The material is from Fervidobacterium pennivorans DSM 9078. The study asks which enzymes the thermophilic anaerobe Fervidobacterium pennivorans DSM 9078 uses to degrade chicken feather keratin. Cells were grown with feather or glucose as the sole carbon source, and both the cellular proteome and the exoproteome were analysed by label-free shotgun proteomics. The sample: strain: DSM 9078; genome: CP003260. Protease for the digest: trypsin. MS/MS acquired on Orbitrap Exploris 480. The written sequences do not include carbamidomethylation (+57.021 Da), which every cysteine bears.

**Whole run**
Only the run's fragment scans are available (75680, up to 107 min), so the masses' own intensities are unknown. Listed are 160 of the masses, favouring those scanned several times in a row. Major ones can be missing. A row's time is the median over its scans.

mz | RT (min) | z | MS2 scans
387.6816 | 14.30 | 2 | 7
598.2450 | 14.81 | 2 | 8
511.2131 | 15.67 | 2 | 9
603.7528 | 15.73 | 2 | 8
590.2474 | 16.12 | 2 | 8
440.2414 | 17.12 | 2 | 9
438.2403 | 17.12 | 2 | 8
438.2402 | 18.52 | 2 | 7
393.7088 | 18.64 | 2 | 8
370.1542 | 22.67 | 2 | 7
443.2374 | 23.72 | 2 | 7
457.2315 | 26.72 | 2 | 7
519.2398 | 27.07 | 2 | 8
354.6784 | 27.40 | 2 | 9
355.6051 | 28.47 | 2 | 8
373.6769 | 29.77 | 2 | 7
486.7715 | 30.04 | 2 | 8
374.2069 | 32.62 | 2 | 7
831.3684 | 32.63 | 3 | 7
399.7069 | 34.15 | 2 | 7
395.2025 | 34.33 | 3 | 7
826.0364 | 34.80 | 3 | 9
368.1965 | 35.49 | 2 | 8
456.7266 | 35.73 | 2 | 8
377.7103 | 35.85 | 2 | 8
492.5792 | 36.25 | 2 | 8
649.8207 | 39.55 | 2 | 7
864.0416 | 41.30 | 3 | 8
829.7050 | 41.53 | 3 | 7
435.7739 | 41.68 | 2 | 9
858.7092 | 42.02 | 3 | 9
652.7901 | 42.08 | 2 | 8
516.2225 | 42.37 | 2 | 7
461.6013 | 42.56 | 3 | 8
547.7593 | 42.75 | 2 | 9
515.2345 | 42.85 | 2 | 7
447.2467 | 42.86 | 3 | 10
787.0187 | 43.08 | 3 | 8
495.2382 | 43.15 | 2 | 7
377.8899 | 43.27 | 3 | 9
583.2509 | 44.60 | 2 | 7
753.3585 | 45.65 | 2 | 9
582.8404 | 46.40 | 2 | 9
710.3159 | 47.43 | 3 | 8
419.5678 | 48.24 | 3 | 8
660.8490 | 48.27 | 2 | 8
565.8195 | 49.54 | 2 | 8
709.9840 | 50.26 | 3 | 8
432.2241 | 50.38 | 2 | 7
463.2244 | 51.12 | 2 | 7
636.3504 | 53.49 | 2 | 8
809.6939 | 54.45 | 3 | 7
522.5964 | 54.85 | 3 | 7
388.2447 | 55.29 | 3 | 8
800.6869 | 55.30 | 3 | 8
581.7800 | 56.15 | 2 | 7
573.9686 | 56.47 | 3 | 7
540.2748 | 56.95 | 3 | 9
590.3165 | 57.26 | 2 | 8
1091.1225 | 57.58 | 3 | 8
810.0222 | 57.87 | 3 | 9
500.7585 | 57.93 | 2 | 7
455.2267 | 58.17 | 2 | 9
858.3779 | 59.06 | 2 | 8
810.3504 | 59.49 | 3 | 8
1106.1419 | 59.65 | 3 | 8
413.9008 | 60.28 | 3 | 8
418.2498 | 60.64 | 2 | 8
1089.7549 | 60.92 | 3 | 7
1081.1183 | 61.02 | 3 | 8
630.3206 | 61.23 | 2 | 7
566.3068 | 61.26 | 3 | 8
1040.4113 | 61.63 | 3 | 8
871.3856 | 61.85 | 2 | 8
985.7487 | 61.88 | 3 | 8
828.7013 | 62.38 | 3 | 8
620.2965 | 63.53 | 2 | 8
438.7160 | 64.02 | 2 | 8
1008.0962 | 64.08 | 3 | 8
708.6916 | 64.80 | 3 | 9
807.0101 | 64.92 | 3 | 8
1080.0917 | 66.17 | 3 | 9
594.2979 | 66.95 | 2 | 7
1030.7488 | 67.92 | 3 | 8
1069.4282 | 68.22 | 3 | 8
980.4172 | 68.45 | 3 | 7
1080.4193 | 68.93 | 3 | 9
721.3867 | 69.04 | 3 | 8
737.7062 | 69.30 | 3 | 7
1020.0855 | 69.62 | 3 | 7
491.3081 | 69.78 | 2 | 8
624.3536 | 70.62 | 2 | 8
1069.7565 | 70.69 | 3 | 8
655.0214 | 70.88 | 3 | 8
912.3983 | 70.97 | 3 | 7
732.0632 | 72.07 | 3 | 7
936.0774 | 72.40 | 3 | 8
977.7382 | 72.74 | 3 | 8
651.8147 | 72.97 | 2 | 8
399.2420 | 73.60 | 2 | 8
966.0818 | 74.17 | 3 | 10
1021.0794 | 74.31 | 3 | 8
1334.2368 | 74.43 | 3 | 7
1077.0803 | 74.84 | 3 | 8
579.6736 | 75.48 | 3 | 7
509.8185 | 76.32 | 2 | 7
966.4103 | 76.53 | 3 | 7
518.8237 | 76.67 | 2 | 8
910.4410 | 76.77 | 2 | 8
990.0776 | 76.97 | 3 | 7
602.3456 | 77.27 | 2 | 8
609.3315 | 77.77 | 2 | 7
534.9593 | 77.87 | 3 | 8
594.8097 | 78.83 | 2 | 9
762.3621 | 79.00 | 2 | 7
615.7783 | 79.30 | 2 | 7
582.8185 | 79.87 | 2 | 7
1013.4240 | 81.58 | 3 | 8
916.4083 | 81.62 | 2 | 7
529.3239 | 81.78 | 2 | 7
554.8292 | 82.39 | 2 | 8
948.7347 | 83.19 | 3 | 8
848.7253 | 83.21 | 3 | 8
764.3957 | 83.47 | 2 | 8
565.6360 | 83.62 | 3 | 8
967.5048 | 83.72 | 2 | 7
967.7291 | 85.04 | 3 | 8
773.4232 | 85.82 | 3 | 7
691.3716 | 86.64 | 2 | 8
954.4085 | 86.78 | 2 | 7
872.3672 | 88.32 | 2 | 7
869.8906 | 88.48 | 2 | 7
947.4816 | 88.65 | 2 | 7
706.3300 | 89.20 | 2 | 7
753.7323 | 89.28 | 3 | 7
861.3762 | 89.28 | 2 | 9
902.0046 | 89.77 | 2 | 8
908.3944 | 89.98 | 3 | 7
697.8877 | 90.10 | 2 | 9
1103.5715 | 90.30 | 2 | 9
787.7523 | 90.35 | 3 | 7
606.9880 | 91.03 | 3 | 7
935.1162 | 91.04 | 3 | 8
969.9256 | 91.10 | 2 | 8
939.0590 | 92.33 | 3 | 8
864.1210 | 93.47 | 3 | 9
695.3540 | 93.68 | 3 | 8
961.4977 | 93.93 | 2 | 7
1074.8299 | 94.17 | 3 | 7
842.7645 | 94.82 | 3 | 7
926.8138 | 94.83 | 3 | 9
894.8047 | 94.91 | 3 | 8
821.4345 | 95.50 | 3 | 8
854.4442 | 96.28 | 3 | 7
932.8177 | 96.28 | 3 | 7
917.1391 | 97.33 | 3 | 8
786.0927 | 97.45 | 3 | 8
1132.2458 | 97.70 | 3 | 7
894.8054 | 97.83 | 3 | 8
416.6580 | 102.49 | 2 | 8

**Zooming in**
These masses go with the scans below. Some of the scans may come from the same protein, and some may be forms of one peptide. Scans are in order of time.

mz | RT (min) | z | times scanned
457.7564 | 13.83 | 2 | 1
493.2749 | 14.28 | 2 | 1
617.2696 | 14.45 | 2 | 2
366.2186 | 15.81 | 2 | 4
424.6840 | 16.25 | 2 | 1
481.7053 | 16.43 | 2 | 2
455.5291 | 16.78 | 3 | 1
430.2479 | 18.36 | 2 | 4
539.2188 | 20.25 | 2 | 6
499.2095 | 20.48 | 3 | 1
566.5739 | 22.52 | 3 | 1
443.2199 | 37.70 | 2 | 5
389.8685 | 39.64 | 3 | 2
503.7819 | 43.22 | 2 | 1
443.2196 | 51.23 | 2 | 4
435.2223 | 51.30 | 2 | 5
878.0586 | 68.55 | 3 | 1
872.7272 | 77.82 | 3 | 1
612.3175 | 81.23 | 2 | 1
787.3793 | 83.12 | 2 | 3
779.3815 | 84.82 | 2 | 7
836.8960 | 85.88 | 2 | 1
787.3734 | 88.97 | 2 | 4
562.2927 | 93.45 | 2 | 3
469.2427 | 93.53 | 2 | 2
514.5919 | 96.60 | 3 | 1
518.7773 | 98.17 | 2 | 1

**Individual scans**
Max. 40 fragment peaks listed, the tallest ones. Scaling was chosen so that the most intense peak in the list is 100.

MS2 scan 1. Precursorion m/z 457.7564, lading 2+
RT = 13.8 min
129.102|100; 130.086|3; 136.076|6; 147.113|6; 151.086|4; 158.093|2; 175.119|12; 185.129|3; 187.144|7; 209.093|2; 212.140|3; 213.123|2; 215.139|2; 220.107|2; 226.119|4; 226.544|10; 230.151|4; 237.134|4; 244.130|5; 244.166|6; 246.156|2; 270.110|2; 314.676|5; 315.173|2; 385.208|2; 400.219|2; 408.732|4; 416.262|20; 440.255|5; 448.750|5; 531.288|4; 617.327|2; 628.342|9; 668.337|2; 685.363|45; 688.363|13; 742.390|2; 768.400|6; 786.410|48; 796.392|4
Ions assigned:
- 158.093: y1-NH3
- 175.119: y1
- 185.129: internal IA
- 212.140: b2-H2O
- 213.123: b2-NH3
- 230.151: b2
- 246.156: y2
- 270.110: internal GPD
- 314.676: y6²⁺
- 416.262: y4
- 448.750: p-H2O²⁺
- 531.288: y5
- 628.342: y6
- 668.337: y7-NH3
- 685.363: y7
- 768.400: y8-H2O
- 786.410: y8
Interpretation: KTGPDGIAR (secure, 99%)
Source protein: Fervidolysin (fls, Q93LQ6)

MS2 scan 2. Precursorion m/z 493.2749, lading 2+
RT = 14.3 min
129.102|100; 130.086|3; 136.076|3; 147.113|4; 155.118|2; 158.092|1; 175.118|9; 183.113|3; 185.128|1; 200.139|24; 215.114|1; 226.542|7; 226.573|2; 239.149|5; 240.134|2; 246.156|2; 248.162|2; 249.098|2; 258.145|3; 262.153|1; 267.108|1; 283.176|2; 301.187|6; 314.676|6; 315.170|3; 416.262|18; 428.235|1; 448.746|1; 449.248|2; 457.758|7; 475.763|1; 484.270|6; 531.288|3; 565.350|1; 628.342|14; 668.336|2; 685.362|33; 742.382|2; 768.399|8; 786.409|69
Relative to scan 1, the neutral mass is about 71.04 Da heavier. The peaks in common include that scan's y1, y2, y4, y5, y6, y6²⁺, y7 and y8. Moved by the same mass: scan 1's b2 to 301.187 (b3 here).
Ions assigned:
- 158.092: y1-NH3
- 175.118: y1
- 183.113: b2-NH3
- 185.128: internal IA
- 200.139: b2
- 246.156: y2
- 283.176: b3-H2O
- 301.187: b3
- 314.676: y6²⁺
- 416.262: y4
- 448.746: y9-H2O²⁺
- 457.758: y9²⁺
- 484.270: p-H2O²⁺
- 531.288: y5
- 628.342: y6
- 668.336: y7-NH3
- 685.362: y7
- 768.399: y8-H2O
- 786.409: y8
Interpretation: AKTGPDGIAR (secure, 99%)
Source protein: Fervidolysin (fls, Q93LQ6)

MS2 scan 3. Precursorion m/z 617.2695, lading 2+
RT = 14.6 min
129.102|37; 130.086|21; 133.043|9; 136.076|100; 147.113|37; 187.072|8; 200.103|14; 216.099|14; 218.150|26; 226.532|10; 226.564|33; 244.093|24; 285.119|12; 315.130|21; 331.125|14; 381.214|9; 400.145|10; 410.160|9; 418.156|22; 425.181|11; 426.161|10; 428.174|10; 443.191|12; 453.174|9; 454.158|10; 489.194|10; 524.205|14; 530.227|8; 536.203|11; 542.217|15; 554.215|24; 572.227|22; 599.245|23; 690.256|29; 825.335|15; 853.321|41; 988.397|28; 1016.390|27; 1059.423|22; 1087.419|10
Ions assigned:
- 129.102: y1-H2O
- 130.086: y1-NH3
- 133.043: immonium C(cam)
- 136.076: immonium Y
- 147.113: y1
- 218.150: y2
- 381.214: y3
- 418.156: b7-H2O²⁺
- 425.181: b4-H2O
- 443.191: b4
- 530.227: b5
- 690.256: b6
- 853.321: b7
- 1016.390: b8
- 1059.423: y9-H2O
- 1087.419: b9
Interpretation: RDNGSCYYAK (secure, 99%)
Source protein: Fervidolysin (fls, Q93LQ6)

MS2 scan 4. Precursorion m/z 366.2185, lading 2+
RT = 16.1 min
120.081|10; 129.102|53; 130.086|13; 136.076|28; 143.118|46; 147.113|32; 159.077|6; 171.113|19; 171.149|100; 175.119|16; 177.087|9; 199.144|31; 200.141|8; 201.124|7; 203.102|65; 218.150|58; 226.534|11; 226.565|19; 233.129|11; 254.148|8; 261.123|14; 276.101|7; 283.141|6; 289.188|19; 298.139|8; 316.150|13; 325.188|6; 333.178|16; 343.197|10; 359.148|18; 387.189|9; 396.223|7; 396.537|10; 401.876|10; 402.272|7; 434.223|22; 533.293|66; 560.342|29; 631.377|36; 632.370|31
Ions assigned:
- 129.102: y1-H2O
- 130.086: y1-NH3
- 147.113: y1
- 171.149: a2
- 199.144: b2
- 200.141: y2-H2O
- 201.124: y2-NH3
- 218.150: y2
- 316.150: y3-NH3
- 333.178: y3
- 387.189: internal VTDA
- 434.223: y4
- 533.293: y5
Interpretation: VVVTDAK (secure, 99%)
Source protein: Fervidolysin (fls, Q93LQ6)

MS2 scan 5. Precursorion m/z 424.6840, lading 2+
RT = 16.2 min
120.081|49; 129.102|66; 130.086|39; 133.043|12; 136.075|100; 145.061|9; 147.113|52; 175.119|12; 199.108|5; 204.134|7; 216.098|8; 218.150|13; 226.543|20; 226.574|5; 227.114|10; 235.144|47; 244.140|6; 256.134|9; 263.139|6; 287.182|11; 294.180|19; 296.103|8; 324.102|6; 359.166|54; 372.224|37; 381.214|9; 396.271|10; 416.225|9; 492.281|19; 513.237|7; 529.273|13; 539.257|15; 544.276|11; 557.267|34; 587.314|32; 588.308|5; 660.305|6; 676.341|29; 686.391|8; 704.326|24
Against scan 3, this peptide measures about 385.17 Da lighter. Shared peaks include that scan's y1, y2 and y3. Shifted by that mass: that scan's b5 to 145.061 (b2 here).
Ions assigned:
- 129.102: y1-H2O
- 130.086: y1-NH3
- 133.043: immonium C(cam)
- 136.075: immonium Y
- 145.061: b2
- 147.113: y1
- 218.150: y2
- 381.214: y3
- 544.276: y4
Interpretation: GSCYYAK (secure, 98%)
Source protein: Fervidolysin (fls, Q93LQ6)

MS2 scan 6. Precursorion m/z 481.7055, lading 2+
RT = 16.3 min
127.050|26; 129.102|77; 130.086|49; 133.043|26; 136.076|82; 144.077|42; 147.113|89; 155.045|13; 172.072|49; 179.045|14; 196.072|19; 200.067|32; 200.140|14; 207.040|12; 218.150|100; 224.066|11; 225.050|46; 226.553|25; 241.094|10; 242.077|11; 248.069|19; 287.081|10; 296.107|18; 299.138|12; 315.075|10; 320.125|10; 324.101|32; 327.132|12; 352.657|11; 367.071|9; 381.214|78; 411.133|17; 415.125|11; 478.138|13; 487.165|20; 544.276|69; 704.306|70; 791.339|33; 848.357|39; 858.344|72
Relative to scan 5, the neutral mass is about 114.04 Da heavier. Shared peaks include scan 5's y1, y2, y3 and y4.
Ions assigned:
- 129.102: y1-H2O
- 130.086: y1-NH3
- 133.043: immonium C(cam)
- 136.076: immonium Y
- 144.077: a2
- 147.113: y1
- 155.045: b2-NH3
- 172.072: b2
- 200.140: y2-H2O
- 218.150: y2
- 241.094: b3-H2O
- 242.077: b3-NH3
- 248.069: internal SC
- 296.107: internal CY-CO
- 299.138: internal YY-CO
- 324.101: internal CY
- 327.132: internal YY
- 352.657: y5²⁺
- 381.214: y3
- 411.133: internal SCY
- 487.165: internal CYY
- 544.276: y4
- 704.306: y5
- 791.339: y6
- 848.357: y7
Interpretation: NGSCYYAK (secure, 99%)
Source protein: Fervidolysin (fls, Q93LQ6)

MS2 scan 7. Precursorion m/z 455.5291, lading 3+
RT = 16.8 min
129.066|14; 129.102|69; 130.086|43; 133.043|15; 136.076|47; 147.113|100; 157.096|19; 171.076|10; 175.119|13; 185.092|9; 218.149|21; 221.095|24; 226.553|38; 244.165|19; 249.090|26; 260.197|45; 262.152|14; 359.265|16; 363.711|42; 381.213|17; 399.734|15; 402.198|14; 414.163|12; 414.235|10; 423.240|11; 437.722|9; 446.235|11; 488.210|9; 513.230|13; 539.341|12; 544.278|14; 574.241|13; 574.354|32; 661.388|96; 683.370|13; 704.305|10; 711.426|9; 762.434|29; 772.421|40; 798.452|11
Relative to scan 3, the neutral mass is about 131.04 Da heavier. The peaks in common include scan 3's y1, y2 and y3. Moved by the same mass: scan 3's b4 to 574.241 (b5 here).
Ions assigned:
- 129.102: y1-H2O
- 130.086: y1-NH3
- 133.043: immonium C(cam)
- 136.076: immonium Y
- 147.113: y1
- 218.149: y2
- 381.213: y3
- 544.278: y4
- 574.241: b5
- 704.305: y5
Interpretation: MRDNGSCYYAK (secure, 99%)
Source protein: Fervidolysin (fls, Q93LQ6)

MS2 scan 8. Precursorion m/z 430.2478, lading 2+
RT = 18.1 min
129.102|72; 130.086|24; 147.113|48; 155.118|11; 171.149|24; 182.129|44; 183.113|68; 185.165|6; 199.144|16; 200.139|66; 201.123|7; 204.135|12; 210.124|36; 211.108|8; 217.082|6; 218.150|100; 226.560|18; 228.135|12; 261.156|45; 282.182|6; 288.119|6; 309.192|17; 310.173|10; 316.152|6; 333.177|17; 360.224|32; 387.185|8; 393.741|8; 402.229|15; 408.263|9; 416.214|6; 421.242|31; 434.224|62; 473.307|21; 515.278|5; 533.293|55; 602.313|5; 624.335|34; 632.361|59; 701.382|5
Relative to scan 4, this peptide measures about 128.06 Da heavier. The peaks in common include that scan's y1, y2, y3, y4 and y5.
Ions assigned:
- 129.102: y1-H2O
- 130.086: y1-NH3
- 147.113: y1
- 171.149: internal VV-CO
- 199.144: internal VV
- 200.139: a2
- 201.123: y2-NH3
- 210.124: b2-H2O
- 211.108: b2-NH3
- 217.082: internal TD
- 218.150: y2
- 228.135: b2
- 288.119: internal TDA
- 309.192: b3-H2O
- 310.173: b3-NH3
- 316.152: y3-NH3
- 333.177: y3
- 387.185: internal VTDA
- 408.263: b4-H2O
- 416.214: y4-H2O
- 421.242: p-H2O²⁺
- 434.224: y4
- 515.278: y5-H2O
- 533.293: y5
- 624.335: b6-H2O
- 632.361: y6
Interpretation: QVVVTDAK (secure, 99%)
Source protein: Fervidolysin (fls, Q93LQ6)

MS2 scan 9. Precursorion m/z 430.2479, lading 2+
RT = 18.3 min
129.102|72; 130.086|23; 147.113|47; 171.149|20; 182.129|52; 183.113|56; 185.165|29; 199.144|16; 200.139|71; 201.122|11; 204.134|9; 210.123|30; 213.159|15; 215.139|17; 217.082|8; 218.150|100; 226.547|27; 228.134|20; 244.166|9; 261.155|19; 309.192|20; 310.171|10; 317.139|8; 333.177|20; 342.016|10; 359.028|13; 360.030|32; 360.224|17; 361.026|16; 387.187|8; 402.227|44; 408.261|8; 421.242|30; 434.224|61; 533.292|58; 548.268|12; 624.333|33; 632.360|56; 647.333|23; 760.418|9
Same precursor as scan 8 and at about the same time. Recurring here: that scan's b2, y1, y2, y3, y4, y5 and y6.
Ions assigned:
- 129.102: y1-H2O
- 130.086: y1-NH3
- 147.113: y1
- 171.149: internal VV-CO
- 199.144: internal VV
- 200.139: a2
- 201.122: y2-NH3
- 210.123: b2-H2O
- 217.082: internal TD
- 218.150: y2
- 228.134: b2
- 309.192: b3-H2O
- 333.177: y3
- 387.187: internal VTDA
- 408.261: b4-H2O
- 421.242: p-H2O²⁺
- 434.224: y4
- 533.292: y5
- 624.333: b6-H2O
- 632.360: y6
Interpretation: QVVVTDAK (secure, 99%)
Source protein: Fervidolysin (fls, Q93LQ6)

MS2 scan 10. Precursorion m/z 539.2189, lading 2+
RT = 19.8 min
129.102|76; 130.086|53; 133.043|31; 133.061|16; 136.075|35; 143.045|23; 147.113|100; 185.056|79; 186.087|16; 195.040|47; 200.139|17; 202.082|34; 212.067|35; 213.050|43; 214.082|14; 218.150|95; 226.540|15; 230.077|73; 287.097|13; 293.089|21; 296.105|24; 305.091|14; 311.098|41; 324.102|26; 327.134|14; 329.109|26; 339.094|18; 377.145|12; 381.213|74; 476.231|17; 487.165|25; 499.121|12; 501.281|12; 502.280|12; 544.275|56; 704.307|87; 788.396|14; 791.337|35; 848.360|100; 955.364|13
Against scan 6, this peptide measures about 115.03 Da heavier. Recurring here: scan 6's y1, y2, y3, y4, y5, y6 and y7. Moved by the same mass: that scan's b2 to 287.097 (b3 here).
Ions assigned:
- 129.102: y1-H2O
- 130.086: y1-NH3
- 133.043: immonium C(cam)
- 136.075: immonium Y
- 147.113: y1
- 200.139: y2-H2O
- 202.082: a2
- 212.067: b2-H2O
- 213.050: b2-NH3
- 218.150: y2
- 230.077: b2
- 287.097: b3
- 296.105: internal CY-CO
- 305.091: internal GSC
- 324.102: internal CY
- 327.134: internal YY
- 381.213: y3
- 487.165: internal CYY
- 544.275: y4
- 704.307: y5
- 791.337: y6
- 848.360: y7
Interpretation: DNGSCYYAK (secure, 99%)
Source protein: Fervidolysin (fls, Q93LQ6)

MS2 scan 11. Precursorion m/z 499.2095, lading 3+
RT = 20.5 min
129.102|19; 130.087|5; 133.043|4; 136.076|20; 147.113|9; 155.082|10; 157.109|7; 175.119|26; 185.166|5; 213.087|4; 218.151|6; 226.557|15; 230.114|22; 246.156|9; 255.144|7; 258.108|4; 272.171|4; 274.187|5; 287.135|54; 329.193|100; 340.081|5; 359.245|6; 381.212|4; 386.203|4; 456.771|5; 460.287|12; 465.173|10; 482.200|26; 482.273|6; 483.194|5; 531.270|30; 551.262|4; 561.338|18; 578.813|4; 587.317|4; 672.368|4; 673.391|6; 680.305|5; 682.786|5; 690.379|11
Compared with scan 7, this peptide measures about 131.04 Da heavier. Recurring here: scan 7's y1, y2 and y3.
Ions assigned:
- 129.102: y1-H2O
- 130.087: y1-NH3
- 133.043: immonium C(cam)
- 136.076: immonium Y
- 147.113: y1
- 218.151: y2
- 381.212: y3
- 682.786: y11²⁺
Interpretation: MMRDNGSCYYAK (probable, 85%)
Source protein: Fervidolysin (fls, Q93LQ6)

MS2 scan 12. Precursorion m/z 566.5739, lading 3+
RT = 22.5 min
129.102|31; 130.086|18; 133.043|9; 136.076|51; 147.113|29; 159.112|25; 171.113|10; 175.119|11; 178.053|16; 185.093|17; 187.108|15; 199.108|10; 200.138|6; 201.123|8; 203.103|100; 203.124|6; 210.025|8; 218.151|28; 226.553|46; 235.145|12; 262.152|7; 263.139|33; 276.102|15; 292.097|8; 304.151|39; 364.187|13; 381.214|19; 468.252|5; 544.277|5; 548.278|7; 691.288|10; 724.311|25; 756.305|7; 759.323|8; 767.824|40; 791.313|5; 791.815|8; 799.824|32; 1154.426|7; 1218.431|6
Ions assigned:
- 129.102: y1-H2O
- 130.086: y1-NH3
- 133.043: immonium C(cam)
- 136.076: immonium Y
- 147.113: y1
- 159.112: a2
- 187.108: b2
- 200.138: y2-H2O
- 201.123: y2-NH3
- 218.151: y2
- 364.187: y3-NH3
- 381.214: y3
- 544.277: y4
- 724.311: y12-CH4SO²⁺
- 756.305: y12²⁺
- 767.824: y13-CH4SO²⁺
- 791.313: y13-NH3²⁺
- 791.815: y13-NH3²⁺ M+1
- 799.824: y13²⁺
- 1154.426: b10
Interpretation: VSMM[+15.9949]RDNGSCYYAK (uncertain, 50%); VSM[+15.9949]MRDNGSCYYAK (uncertain, 40%)
Source protein: Fervidolysin (fls, Q93LQ6)

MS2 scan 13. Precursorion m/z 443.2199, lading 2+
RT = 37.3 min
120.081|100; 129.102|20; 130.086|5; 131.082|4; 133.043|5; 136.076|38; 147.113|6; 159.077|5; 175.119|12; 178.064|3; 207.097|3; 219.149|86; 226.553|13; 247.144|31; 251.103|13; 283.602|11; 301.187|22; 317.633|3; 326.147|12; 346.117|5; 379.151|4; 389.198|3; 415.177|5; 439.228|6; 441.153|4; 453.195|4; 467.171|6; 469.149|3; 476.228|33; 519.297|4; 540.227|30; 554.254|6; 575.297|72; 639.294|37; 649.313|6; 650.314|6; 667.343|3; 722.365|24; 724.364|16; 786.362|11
Ions assigned:
- 120.081: immonium F
- 175.119: y1
- 219.149: a2
- 247.144: b2
- 389.198: y3-CH4SO
- 453.195: y3
- 476.228: y4-CH4SO
- 540.227: y4
- 575.297: y5-CH4SO
- 639.294: y5
- 722.365: y6-CH4SO
- 786.362: y6
Interpretation: VFVSM[+15.9949]MR (uncertain, 55%); VFVSMM[+15.9949]R (uncertain, 45%)
Source protein: Fervidolysin (fls, Q93LQ6)

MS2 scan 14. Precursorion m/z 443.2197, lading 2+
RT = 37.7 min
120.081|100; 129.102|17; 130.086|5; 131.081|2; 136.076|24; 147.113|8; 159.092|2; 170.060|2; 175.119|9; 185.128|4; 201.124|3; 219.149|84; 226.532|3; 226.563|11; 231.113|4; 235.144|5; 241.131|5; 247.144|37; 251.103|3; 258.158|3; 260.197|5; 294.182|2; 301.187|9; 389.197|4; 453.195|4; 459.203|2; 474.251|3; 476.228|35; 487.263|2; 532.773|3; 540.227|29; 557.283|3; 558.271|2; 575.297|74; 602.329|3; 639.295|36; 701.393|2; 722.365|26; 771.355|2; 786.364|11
Ions assigned:
- 120.081: immonium F
- 175.119: y1
- 219.149: a2
- 247.144: b2
- 389.197: y3-CH4SO
- 453.195: y3
- 476.228: y4-CH4SO
- 540.227: y4
- 575.297: y5-CH4SO
- 639.295: y5
- 722.365: y6-CH4SO
- 786.364: y6
Interpretation: VFVSM[+15.9949]MR (uncertain, 55%); VFVSMM[+15.9949]R (uncertain, 45%)
Source protein: Fervidolysin (fls, Q93LQ6)

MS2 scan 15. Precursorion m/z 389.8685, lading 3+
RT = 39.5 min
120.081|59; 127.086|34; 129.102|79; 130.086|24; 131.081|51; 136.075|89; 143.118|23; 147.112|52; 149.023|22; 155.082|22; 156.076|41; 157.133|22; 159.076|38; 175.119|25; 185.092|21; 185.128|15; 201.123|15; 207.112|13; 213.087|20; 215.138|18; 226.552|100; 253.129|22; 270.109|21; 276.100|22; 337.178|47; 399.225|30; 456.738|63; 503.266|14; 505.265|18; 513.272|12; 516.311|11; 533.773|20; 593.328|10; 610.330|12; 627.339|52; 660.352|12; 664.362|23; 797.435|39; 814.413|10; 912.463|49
Ions assigned:
- 120.081: immonium F
- 131.081: a2
- 156.076: y1
- 159.076: b2
- 253.129: y2
- 270.109: internal GPD
- 337.178: y9³⁺
- 399.225: y7²⁺
- 456.738: y8²⁺
- 505.265: y9²⁺
- 533.773: y10²⁺
- 610.330: internal PDGIAR
- 627.339: y5
- 797.435: y7
- 912.463: y8
Interpretation: TGPDGIARFPH (secure, 99%)
Source protein: Fervidolysin (fls, Q93LQ6)

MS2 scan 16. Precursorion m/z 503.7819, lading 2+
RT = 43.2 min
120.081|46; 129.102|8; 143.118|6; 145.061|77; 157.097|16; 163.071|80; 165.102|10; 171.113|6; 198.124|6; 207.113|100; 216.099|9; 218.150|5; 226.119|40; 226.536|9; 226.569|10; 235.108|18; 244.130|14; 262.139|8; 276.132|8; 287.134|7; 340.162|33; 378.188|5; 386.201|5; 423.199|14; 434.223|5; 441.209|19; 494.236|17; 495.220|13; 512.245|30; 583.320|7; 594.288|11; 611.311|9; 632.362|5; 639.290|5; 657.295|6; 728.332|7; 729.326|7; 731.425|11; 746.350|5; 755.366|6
Compared with scan 9, this peptide measures about 147.07 Da heavier. The peaks in common include that scan's y2, y4 and y6.
Ions assigned:
- 120.081: immonium F
- 129.102: y1-H2O
- 218.150: y2
- 276.132: b2
- 434.223: y4
- 632.362: y6
- 731.425: y7
Interpretation: FQVVVTDAK (uncertain, 60%)
Source protein: Fervidolysin (fls, Q93LQ6), if the peptide is right

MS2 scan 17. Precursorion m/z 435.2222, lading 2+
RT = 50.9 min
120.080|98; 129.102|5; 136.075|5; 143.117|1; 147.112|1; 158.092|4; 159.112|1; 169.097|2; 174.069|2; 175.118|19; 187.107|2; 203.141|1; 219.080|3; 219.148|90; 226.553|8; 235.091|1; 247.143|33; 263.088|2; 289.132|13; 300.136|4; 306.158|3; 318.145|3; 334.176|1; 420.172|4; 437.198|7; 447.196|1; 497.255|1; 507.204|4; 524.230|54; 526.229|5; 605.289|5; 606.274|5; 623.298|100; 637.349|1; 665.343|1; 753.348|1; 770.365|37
Ions assigned:
- 120.080: immonium F
- 158.092: y1-NH3
- 159.112: internal VS-CO
- 169.097: internal VS-H2O
- 175.118: y1
- 187.107: internal VS
- 219.080: internal SM
- 219.148: a2
- 235.091: internal MM-CO
- 247.143: b2
- 263.088: internal MM
- 289.132: y2-NH3
- 300.136: internal VSM-H2O
- 306.158: y2
- 318.145: internal VSM
- 334.176: internal FVS
- 420.172: y3-NH3
- 437.198: y3
- 507.204: y4-NH3
- 524.230: y4
- 605.289: y5-H2O
- 606.274: y5-NH3
- 623.298: y5
- 770.365: y6
Interpretation: VFVSMMR (secure, 99%)
Source protein: Fervidolysin (fls, Q93LQ6)

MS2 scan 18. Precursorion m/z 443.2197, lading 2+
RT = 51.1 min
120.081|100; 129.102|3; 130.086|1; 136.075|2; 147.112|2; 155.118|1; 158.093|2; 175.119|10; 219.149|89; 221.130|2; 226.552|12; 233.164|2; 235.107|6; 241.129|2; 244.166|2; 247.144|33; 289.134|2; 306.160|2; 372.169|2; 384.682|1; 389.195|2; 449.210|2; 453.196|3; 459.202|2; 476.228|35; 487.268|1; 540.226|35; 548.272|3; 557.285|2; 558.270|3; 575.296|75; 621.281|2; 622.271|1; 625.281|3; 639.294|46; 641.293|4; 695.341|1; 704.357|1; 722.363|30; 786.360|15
Relative to scan 17, the neutral mass is about 16.00 Da heavier. Recurring here: that scan's b2, y1 and y2. Moved by the same mass: that scan's y3 to 453.196, y4 to 540.226, y5 to 639.294, y6 to 786.360.
Ions assigned:
- 120.081: immonium F
- 158.093: y1-NH3
- 175.119: y1
- 219.149: a2
- 247.144: b2
- 289.134: y2-NH3
- 306.160: y2
- 384.682: y6-H2O²⁺
- 389.195: y3-CH4SO
- 453.196: y3
- 476.228: y4-CH4SO
- 540.226: y4
- 575.296: y5-CH4SO
- 621.281: y5-H2O
- 622.271: y5-NH3
- 639.294: y5
- 722.363: y6-CH4SO
- 786.360: y6
Interpretation: VFVSM[+15.9949]MR (secure, 98%)
Source protein: Fervidolysin (fls, Q93LQ6)

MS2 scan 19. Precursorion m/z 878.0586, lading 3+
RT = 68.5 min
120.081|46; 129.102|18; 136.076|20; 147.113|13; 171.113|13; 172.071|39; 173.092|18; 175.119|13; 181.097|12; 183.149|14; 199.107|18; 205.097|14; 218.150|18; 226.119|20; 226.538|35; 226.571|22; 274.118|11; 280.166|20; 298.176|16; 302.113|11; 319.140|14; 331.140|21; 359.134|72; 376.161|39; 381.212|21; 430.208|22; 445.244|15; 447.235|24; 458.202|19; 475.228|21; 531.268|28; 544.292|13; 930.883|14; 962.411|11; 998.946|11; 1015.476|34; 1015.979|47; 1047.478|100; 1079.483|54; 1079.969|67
Against scan 11, this peptide measures about 1136.55 Da heavier. Recurring here: that scan's y1, y2 and y3.
Ions assigned:
- 120.081: immonium F
- 129.102: y1-H2O
- 136.076: immonium Y
- 147.113: y1
- 172.071: b2
- 218.150: y2
- 280.166: internal VPT-H2O
- 298.176: internal VPT
- 302.113: b3-NH3
- 319.140: b3
- 359.134: b4-NH3
- 376.161: b4
- 381.212: y3
- 445.244: internal PTVF
- 447.235: a5
- 458.202: b5-NH3
- 475.228: b5
- 930.883: y15²⁺
- 962.411: y8
- 1047.478: y18-CH4SO²⁺
- 1079.483: y18²⁺
Interpretation: GNFGVPTVFVSM[+15.9949]M[+15.9949]RDNGSCYYAK (probable, 90%)
Source protein: Fervidolysin (fls, Q93LQ6)

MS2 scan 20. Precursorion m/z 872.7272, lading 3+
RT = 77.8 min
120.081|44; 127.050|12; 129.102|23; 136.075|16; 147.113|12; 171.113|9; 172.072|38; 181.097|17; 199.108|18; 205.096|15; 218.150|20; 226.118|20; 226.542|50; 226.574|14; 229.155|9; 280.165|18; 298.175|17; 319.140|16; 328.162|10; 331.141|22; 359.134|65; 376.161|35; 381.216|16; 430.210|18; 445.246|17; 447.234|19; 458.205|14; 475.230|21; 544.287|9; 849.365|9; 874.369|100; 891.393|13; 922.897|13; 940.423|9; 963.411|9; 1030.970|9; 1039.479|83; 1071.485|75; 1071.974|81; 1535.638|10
Relative to scan 19, this peptide measures about 15.99 Da lighter. Recurring here: that scan's b2, b3, b4, b5, y1, y2 and y3. Moved by the same mass, divided by the ion's charge: that scan's y15²⁺ to 922.897, y18²⁺ to 1071.485.
Ions assigned:
- 120.081: immonium F
- 129.102: y1-H2O
- 136.075: immonium Y
- 147.113: y1
- 171.113: internal PT-CO
- 172.072: b2
- 181.097: internal PT-H2O
- 199.108: internal PT
- 205.096: internal FG
- 218.150: y2
- 280.165: internal VPT-H2O
- 298.175: internal VPT
- 319.140: b3
- 359.134: b4-NH3
- 376.161: b4
- 381.216: y3
- 445.246: internal PTVF
- 447.234: a5
- 458.205: b5-NH3
- 475.230: b5
- 849.365: y14²⁺
- 922.897: y15²⁺
- 1039.479: y18-CH4SO²⁺
- 1071.485: y18²⁺
Interpretation: GNFGVPTVFVSM[+15.9949]MRDNGSCYYAK (uncertain, 55%); GNFGVPTVFVSMM[+15.9949]RDNGSCYYAK (outside chance, 35%)
Source protein: Fervidolysin (fls, Q93LQ6)

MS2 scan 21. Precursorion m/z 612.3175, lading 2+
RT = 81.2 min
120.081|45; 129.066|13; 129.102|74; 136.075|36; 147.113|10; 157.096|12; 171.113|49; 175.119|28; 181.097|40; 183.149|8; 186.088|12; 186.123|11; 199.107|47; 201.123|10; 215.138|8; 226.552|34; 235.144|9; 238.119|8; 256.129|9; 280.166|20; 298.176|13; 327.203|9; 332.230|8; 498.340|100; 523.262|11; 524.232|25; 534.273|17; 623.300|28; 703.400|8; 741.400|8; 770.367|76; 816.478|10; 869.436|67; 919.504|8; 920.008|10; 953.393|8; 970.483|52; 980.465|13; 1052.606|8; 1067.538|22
Compared with scan 17, this peptide measures about 354.19 Da heavier. The peaks in common include scan 17's y1, y4, y5 and y6.
Ions assigned:
- 120.081: immonium F
- 129.102: a2
- 157.096: b2
- 171.113: internal PT-CO
- 175.119: y1
- 181.097: internal PT-H2O
- 199.107: internal PT
- 201.123: internal TV
- 280.166: internal VPT-H2O
- 298.176: internal VPT
- 524.232: y4
- 534.273: y9²⁺
- 623.300: y5
- 770.367: y6
- 869.436: y7
- 970.483: y8
- 1067.538: y9
Interpretation: GVPTVFVSMMR (secure, 99%)
Source protein: Fervidolysin (fls, Q93LQ6)

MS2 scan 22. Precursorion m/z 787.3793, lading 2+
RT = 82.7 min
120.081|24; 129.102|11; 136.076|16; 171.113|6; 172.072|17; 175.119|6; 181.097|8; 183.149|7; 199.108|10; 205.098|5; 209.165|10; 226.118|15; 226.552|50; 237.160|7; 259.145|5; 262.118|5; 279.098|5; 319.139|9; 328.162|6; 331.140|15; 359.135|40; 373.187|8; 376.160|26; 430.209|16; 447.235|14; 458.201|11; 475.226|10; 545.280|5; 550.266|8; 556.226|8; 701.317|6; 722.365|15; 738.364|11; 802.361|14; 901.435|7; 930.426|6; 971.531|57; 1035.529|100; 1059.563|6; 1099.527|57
Relative to scan 19, the neutral mass is about 1058.41 Da lighter. The peaks in common include that scan's b2, b3, b4 and b5. Moved by the same mass, divided by the ion's charge: that scan's y18²⁺ to 550.266 (y9²⁺ here).
Ions assigned:
- 120.081: immonium F
- 172.072: b2
- 175.119: y1
- 319.139: b3
- 359.135: b4-NH3
- 376.160: b4
- 447.235: a5
- 458.201: b5-NH3
- 475.226: b5
- 550.266: y9²⁺
- 556.226: y4
- 738.364: y6-CH4SO
- 802.361: y6
- 901.435: y7
- 1035.529: y9-CH4SO
- 1099.527: y9
Interpretation: GNFGVPTVFVSM[+15.9949]M[+15.9949]R (secure, 99%)
Source protein: Fervidolysin (fls, Q93LQ6)

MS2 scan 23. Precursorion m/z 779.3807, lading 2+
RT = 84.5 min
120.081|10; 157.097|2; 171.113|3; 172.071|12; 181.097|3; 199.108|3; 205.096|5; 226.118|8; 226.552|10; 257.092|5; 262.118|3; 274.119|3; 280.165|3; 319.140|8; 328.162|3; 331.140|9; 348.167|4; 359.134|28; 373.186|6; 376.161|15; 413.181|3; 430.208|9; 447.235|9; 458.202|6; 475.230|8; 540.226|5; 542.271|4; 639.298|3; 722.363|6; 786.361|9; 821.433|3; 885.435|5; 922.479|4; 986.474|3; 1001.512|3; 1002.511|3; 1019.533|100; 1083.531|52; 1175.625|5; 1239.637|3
Relative to scan 22, this peptide measures about 16.00 Da lighter. Shared peaks include scan 22's b2, b3, b4 and b5. Shifted by that mass, divided by the ion's charge: that scan's y4 to 540.226, y6 to 786.361, y7 to 885.435, y9 to 1083.531, y9²⁺ to 542.271.
Ions assigned:
- 120.081: immonium F
- 157.097: internal GV
- 171.113: internal PT-CO
- 172.071: b2
- 181.097: internal PT-H2O
- 199.108: internal PT
- 205.096: internal FG
- 262.118: internal NF
- 319.140: b3
- 348.167: a4
- 359.134: b4-NH3
- 376.161: b4
- 447.235: a5
- 458.202: b5-NH3
- 475.230: b5
- 540.226: y4
- 542.271: y9²⁺
- 639.298: y5
- 722.363: y6-CH4SO
- 786.361: y6
- 821.433: y7-CH4SO
- 885.435: y7
- 922.479: y8-CH4SO
- 986.474: y8
- 1001.512: b10-NH3
- 1002.511: b10-NH3 M+1
- 1019.533: y9-CH4SO
- 1083.531: y9
- 1175.625: y11-CH4SO
Interpretation: GNFGVPTVFVSM[+15.9949]MR (uncertain, 50%); GNFGVPTVFVSMM[+15.9949]R (uncertain, 45%)
Source protein: Fervidolysin (fls, Q93LQ6)

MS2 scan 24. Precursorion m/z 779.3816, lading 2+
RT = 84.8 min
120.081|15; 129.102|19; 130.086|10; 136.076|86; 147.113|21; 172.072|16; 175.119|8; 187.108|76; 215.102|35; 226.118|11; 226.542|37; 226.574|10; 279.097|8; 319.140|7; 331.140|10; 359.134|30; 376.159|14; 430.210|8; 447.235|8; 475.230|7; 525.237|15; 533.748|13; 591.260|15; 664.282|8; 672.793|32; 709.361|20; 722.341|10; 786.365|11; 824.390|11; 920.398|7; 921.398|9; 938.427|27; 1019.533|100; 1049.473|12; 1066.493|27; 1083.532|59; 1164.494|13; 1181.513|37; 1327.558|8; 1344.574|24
Compared with scan 22, this peptide measures about 16.00 Da lighter. Shared peaks include scan 22's b2, b3, b4, b5 and y1. Moved by the same mass: that scan's y6 to 786.365, y9 to 1083.532.
Ions assigned:
- 120.081: immonium F
- 172.072: b2
- 175.119: y1
- 319.140: b3
- 359.134: b4-NH3
- 376.159: b4
- 447.235: a5
- 475.230: b5
- 786.365: y6
- 1019.533: y9-CH4SO
- 1083.532: y9
Interpretation: GNFGVPTVFVSM[+15.9949]MR (uncertain, 50%); GNFGVPTVFVSMM[+15.9949]R (uncertain, 40%)
Source protein: Fervidolysin (fls, Q93LQ6)

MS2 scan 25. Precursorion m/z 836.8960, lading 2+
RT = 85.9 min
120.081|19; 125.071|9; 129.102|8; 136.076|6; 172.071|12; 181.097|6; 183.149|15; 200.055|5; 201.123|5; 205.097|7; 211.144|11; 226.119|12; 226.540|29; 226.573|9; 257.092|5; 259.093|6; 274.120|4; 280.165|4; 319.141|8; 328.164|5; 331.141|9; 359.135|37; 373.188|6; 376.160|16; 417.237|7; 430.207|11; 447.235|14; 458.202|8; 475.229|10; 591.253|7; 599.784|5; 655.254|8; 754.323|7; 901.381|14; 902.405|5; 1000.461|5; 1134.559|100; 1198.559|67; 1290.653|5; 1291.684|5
Against scan 22, the neutral mass is about 99.03 Da heavier. Recurring here: that scan's b2, b3, b4 and b5. Shifted by that mass, divided by the ion's charge: scan 22's y4 to 655.254 (y5 here), y6 to 901.381 (y7 here), y7 to 1000.461 (y8 here), y9 to 1198.559 (y10 here), y9²⁺ to 599.784 (y10²⁺ here).
Ions assigned:
- 120.081: immonium F
- 172.071: b2
- 201.123: internal TV
- 205.097: internal FG
- 319.141: b3
- 359.135: b4-NH3
- 376.160: b4
- 447.235: a5
- 458.202: b5-NH3
- 475.229: b5
- 591.253: y5-CH4SO
- 599.784: y10²⁺
- 655.254: y5
- 754.323: y6
- 901.381: y7
- 1000.461: y8
- 1134.559: y10-CH4SO
- 1198.559: y10
- 1290.653: y12-CH4SO
Interpretation: GNFGVPTVFVSM[+15.9949]MRD (uncertain, 55%); GNFGVPTVFVSMM[+15.9949]RD (uncertain, 45%)
Source protein: Fervidolysin (fls, Q93LQ6)

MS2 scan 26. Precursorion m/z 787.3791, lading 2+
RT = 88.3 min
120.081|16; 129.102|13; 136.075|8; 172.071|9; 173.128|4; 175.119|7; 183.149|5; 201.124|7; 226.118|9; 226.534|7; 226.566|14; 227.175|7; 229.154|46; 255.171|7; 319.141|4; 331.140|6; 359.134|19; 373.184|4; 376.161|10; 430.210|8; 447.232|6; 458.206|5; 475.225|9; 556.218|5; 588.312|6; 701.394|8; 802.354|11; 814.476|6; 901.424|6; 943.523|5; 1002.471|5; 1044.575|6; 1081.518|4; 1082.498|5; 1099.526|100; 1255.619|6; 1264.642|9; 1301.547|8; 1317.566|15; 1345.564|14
Same precursor as scan 22, but 6 min later. Shared peaks include that scan's b3, b4, b5, y1, y4, y6, y7 and y9.
Ions assigned:
- 120.081: immonium F
- 172.071: b2
- 173.128: internal TV-CO
- 175.119: y1
- 201.124: internal TV
- 319.141: b3
- 359.134: b4-NH3
- 376.161: b4
- 447.232: a5
- 458.206: b5-NH3
- 475.225: b5
- 556.218: y4
- 802.354: y6
- 901.424: y7
- 1002.471: y8
- 1081.518: y9-H2O
- 1082.498: y9-NH3
- 1099.526: y9
- 1255.619: y11
Interpretation: GNFGVPTVFVSM[+15.9949]M[+15.9949]R (secure, 99%)
Source protein: Fervidolysin (fls, Q93LQ6)
Probably co-isolated: KLGGAKLDTVIGYTEILLNGER, 3+, precursor 787.44. Ions: y5 588.312, y6 701.394, y7 814.476, y8 943.523, y11 1264.642

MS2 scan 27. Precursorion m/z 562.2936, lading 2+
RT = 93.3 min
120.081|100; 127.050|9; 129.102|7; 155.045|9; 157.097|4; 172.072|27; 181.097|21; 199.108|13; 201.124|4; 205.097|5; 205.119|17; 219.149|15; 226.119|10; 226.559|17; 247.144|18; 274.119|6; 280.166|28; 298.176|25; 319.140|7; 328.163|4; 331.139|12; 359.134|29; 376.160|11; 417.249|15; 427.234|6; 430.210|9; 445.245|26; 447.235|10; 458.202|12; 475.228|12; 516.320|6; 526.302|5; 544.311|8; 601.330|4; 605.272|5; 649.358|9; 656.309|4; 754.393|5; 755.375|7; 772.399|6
Relative to scan 26, this peptide measures about 450.17 Da lighter. Shared peaks include scan 26's b2, b3, b4 and b5. Moved by the same mass: that scan's y9 to 649.358 (y6 here).
Ions assigned:
- 120.081: immonium F
- 129.102: internal GV-CO
- 155.045: b2-NH3
- 157.097: internal GV
- 172.072: b2
- 181.097: internal PT-H2O
- 199.108: internal PT
- 201.124: internal TV
- 205.097: internal FG
- 205.119: y2
- 219.149: internal VF-CO
- 247.144: internal VF
- 280.166: internal VPT-H2O
- 298.176: internal VPT
- 319.140: b3
- 359.134: b4-NH3
- 376.160: b4
- 445.245: internal PTVF
- 447.235: a5
- 458.202: b5-NH3
- 475.228: b5
- 544.311: internal PTVFV
- 649.358: y6
- 656.309: b7-NH3
- 754.393: b8-H2O
- 755.375: b8-NH3
- 772.399: b8
Interpretation: GNFGVPTVFVS (secure, 99%)
Source protein: Fervidolysin (fls, Q93LQ6)

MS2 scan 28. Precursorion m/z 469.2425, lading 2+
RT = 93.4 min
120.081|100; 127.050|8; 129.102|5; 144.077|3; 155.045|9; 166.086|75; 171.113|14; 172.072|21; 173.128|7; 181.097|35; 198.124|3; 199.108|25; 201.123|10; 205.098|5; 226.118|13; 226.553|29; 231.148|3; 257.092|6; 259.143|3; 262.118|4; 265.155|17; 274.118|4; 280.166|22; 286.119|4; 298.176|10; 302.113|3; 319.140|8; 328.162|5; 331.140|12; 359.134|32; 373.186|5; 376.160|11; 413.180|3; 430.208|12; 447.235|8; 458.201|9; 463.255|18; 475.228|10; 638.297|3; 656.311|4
Against scan 27, the neutral mass is about 186.10 Da lighter. Recurring here: that scan's b2, b3, b4 and b5. Shifted by that mass: that scan's y6 to 463.255 (y4 here).
Ions assigned:
- 120.081: immonium F
- 144.077: a2
- 155.045: b2-NH3
- 166.086: y1
- 171.113: internal PT-CO
- 172.072: b2
- 173.128: internal TV-CO
- 181.097: internal PT-H2O
- 199.108: internal PT
- 201.123: internal TV
- 205.098: internal FG
- 262.118: internal NF
- 265.155: y2
- 280.166: internal VPT-H2O
- 298.176: internal VPT
- 302.113: b3-NH3
- 319.140: b3
- 359.134: b4-NH3
- 376.160: b4
- 447.235: a5
- 458.201: b5-NH3
- 463.255: y4
- 475.228: b5
Interpretation: GNFGVPTVF (secure, 99%)
Source protein: Fervidolysin (fls, Q93LQ6)

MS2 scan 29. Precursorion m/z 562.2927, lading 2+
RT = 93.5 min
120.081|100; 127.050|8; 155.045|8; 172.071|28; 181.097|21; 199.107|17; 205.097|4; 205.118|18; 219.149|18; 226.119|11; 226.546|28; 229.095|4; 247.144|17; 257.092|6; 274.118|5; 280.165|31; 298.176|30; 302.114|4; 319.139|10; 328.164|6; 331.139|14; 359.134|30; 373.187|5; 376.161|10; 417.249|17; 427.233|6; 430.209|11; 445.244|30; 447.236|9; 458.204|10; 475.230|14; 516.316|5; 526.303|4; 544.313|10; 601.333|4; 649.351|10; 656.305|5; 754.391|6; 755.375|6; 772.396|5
Same precursor as scan 27 and at about the same time. Shared peaks include scan 27's b2, b3, b4, b5, b8, y2 and y6.
Ions assigned:
- 120.081: immonium F
- 155.045: b2-NH3
- 172.071: b2
- 181.097: internal PT-H2O
- 199.107: internal PT
- 205.097: internal FG
- 205.118: y2
- 219.149: internal VF-CO
- 247.144: internal VF
- 280.165: internal VPT-H2O
- 298.176: internal VPT
- 302.114: b3-NH3
- 319.139: b3
- 359.134: b4-NH3
- 376.161: b4
- 445.244: internal PTVF
- 447.236: a5
- 458.204: b5-NH3
- 475.230: b5
- 544.313: internal PTVFV
- 649.351: y6
- 656.305: b7-NH3
- 754.391: b8-H2O
- 755.375: b8-NH3
- 772.396: b8
Interpretation: GNFGVPTVFVS (secure, 98%)
Source protein: Fervidolysin (fls, Q93LQ6)

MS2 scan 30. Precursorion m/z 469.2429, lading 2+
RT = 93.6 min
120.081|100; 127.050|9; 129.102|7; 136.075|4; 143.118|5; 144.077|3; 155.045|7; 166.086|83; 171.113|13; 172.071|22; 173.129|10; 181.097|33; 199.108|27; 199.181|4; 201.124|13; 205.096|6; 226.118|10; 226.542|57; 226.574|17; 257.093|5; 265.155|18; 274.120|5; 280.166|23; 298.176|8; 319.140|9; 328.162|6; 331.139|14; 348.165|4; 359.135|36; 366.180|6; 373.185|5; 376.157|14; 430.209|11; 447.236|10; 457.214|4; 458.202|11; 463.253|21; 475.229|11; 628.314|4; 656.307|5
Same precursor as scan 28 and at about the same time. Recurring here: scan 28's b2, b3, b4, b5, y1, y2 and y4.
Ions assigned:
- 120.081: immonium F
- 144.077: a2
- 155.045: b2-NH3
- 166.086: y1
- 171.113: internal PT-CO
- 172.071: b2
- 173.129: internal TV-CO
- 181.097: internal PT-H2O
- 199.108: internal PT
- 201.124: internal TV
- 205.096: internal FG
- 265.155: y2
- 280.166: internal VPT-H2O
- 298.176: internal VPT
- 319.140: b3
- 348.165: a4
- 359.135: b4-NH3
- 376.157: b4
- 447.236: a5
- 457.214: b5-H2O
- 458.202: b5-NH3
- 463.253: y4
- 475.229: b5
- 656.307: b7-NH3
Interpretation: GNFGVPTVF (secure, 99%)
Source protein: Fervidolysin (fls, Q93LQ6)

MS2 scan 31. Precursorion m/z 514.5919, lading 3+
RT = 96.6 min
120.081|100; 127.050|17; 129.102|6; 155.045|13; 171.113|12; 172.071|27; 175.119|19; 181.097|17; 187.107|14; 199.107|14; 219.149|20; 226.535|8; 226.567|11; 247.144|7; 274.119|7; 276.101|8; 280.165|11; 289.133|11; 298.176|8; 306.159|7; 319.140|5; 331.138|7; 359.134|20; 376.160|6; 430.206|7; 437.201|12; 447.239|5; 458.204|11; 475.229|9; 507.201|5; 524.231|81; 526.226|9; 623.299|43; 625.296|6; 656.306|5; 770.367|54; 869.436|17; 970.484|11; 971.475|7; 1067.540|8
Relative to scan 26, the neutral mass is about 31.99 Da lighter. Shared peaks include scan 26's b2, b3, b4, b5 and y1. Shifted by that mass: scan 26's y4 to 524.231, y6 to 770.367, y7 to 869.436, y8 to 970.484, y9 to 1067.540.
Ions assigned:
- 120.081: immonium F
- 155.045: b2-NH3
- 171.113: internal PT-CO
- 172.071: b2
- 175.119: y1
- 181.097: internal PT-H2O
- 187.107: internal VS
- 199.107: internal PT
- 219.149: internal VF-CO
- 247.144: internal VF
- 280.165: internal VPT-H2O
- 289.133: y2-NH3
- 298.176: internal VPT
- 306.159: y2
- 319.140: b3
- 359.134: b4-NH3
- 376.160: b4
- 437.201: y3
- 458.204: b5-NH3
- 475.229: b5
- 507.201: y4-NH3
- 524.231: y4
- 623.299: y5
- 656.306: b7-NH3
- 770.367: y6
- 869.436: y7
- 970.484: y8
- 1067.540: y9
Interpretation: GNFGVPTVFVSMMR (secure, 99%)
Source protein: Fervidolysin (fls, Q93LQ6)

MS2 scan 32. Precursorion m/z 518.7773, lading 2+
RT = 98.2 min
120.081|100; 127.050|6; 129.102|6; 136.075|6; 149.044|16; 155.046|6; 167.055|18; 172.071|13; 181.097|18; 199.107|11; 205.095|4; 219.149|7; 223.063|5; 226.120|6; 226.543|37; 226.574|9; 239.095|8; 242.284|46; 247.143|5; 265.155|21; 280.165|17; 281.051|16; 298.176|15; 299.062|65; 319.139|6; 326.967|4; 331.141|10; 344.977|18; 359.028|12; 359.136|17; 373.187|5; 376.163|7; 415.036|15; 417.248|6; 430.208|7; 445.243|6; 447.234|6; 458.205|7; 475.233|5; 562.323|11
Compared with scan 29, this peptide measures about 87.03 Da lighter. Shared peaks include scan 29's b2, b3, b4 and b5. Shifted by that mass: that scan's y6 to 562.323 (y5 here).
Ions assigned:
- 120.081: immonium F
- 155.046: b2-NH3
- 172.071: b2
- 247.143: y2-H2O
- 265.155: y2
- 280.165: internal VPT-H2O
- 298.176: internal VPT
- 319.139: b3
- 359.136: b4-NH3
- 376.163: b4
- 445.243: internal PTVF
- 447.234: a5
- 458.205: b5-NH3
- 475.233: b5
- 562.323: y5
Interpretation: GNFGVPTVFV (secure, 99%)
Source protein: Fervidolysin (fls, Q93LQ6)

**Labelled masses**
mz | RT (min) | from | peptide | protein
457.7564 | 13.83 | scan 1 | KTGPDGIAR | fls
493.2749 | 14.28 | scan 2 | AKTGPDGIAR | fls
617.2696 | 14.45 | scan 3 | RDNGSCYYAK | fls
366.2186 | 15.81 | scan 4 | VVVTDAK | fls
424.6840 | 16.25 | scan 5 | GSCYYAK | fls
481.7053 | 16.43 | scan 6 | NGSCYYAK | fls
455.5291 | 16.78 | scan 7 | MRDNGSCYYAK | fls
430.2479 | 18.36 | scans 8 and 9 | QVVVTDAK | fls
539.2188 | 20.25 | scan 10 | DNGSCYYAK | fls
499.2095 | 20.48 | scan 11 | MMRDNGSCYYAK | fls
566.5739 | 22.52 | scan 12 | VSMM[+15.9949]RDNGSCYYAK (site uncertain) | fls
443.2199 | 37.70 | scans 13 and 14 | VFVSM[+15.9949]MR (site uncertain) | fls
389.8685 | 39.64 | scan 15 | TGPDGIARFPH | fls
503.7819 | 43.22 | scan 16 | FQVVVTDAK (uncertain) | fls, if the peptide is right
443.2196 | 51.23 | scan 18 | VFVSM[+15.9949]MR | fls
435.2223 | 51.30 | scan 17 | VFVSMMR | fls
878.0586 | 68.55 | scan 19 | GNFGVPTVFVSM[+15.9949]M[+15.9949]RDNGSCYYAK | fls
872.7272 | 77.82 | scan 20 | GNFGVPTVFVSM[+15.9949]MRDNGSCYYAK (site uncertain) | fls
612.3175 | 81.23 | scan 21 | GVPTVFVSMMR | fls
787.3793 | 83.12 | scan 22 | GNFGVPTVFVSM[+15.9949]M[+15.9949]R | fls
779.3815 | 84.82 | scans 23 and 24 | GNFGVPTVFVSM[+15.9949]MR (site uncertain) | fls
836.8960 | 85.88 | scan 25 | GNFGVPTVFVSM[+15.9949]MRD (site uncertain) | fls
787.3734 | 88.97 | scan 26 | GNFGVPTVFVSM[+15.9949]M[+15.9949]R | fls
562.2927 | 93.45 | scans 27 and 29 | GNFGVPTVFVS | fls
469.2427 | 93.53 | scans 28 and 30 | GNFGVPTVF | fls
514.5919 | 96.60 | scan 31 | GNFGVPTVFVSMMR | fls
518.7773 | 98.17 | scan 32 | GNFGVPTVFV | fls

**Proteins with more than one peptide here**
- Scans 1, 2, 3, 4, 5, 6, 7, 8, 9, 10, 11, 12, 13, 14, 15, 17, 18, 19, 20, 21, 22, 23, 24, 25, 26, 27, 28, 29, 30, 31 and 32: 20 peptides of Fervidolysin (fls, Q93LQ6). These scans cover residues 479-520 of its 699 residues. Scan 16 may belong here too.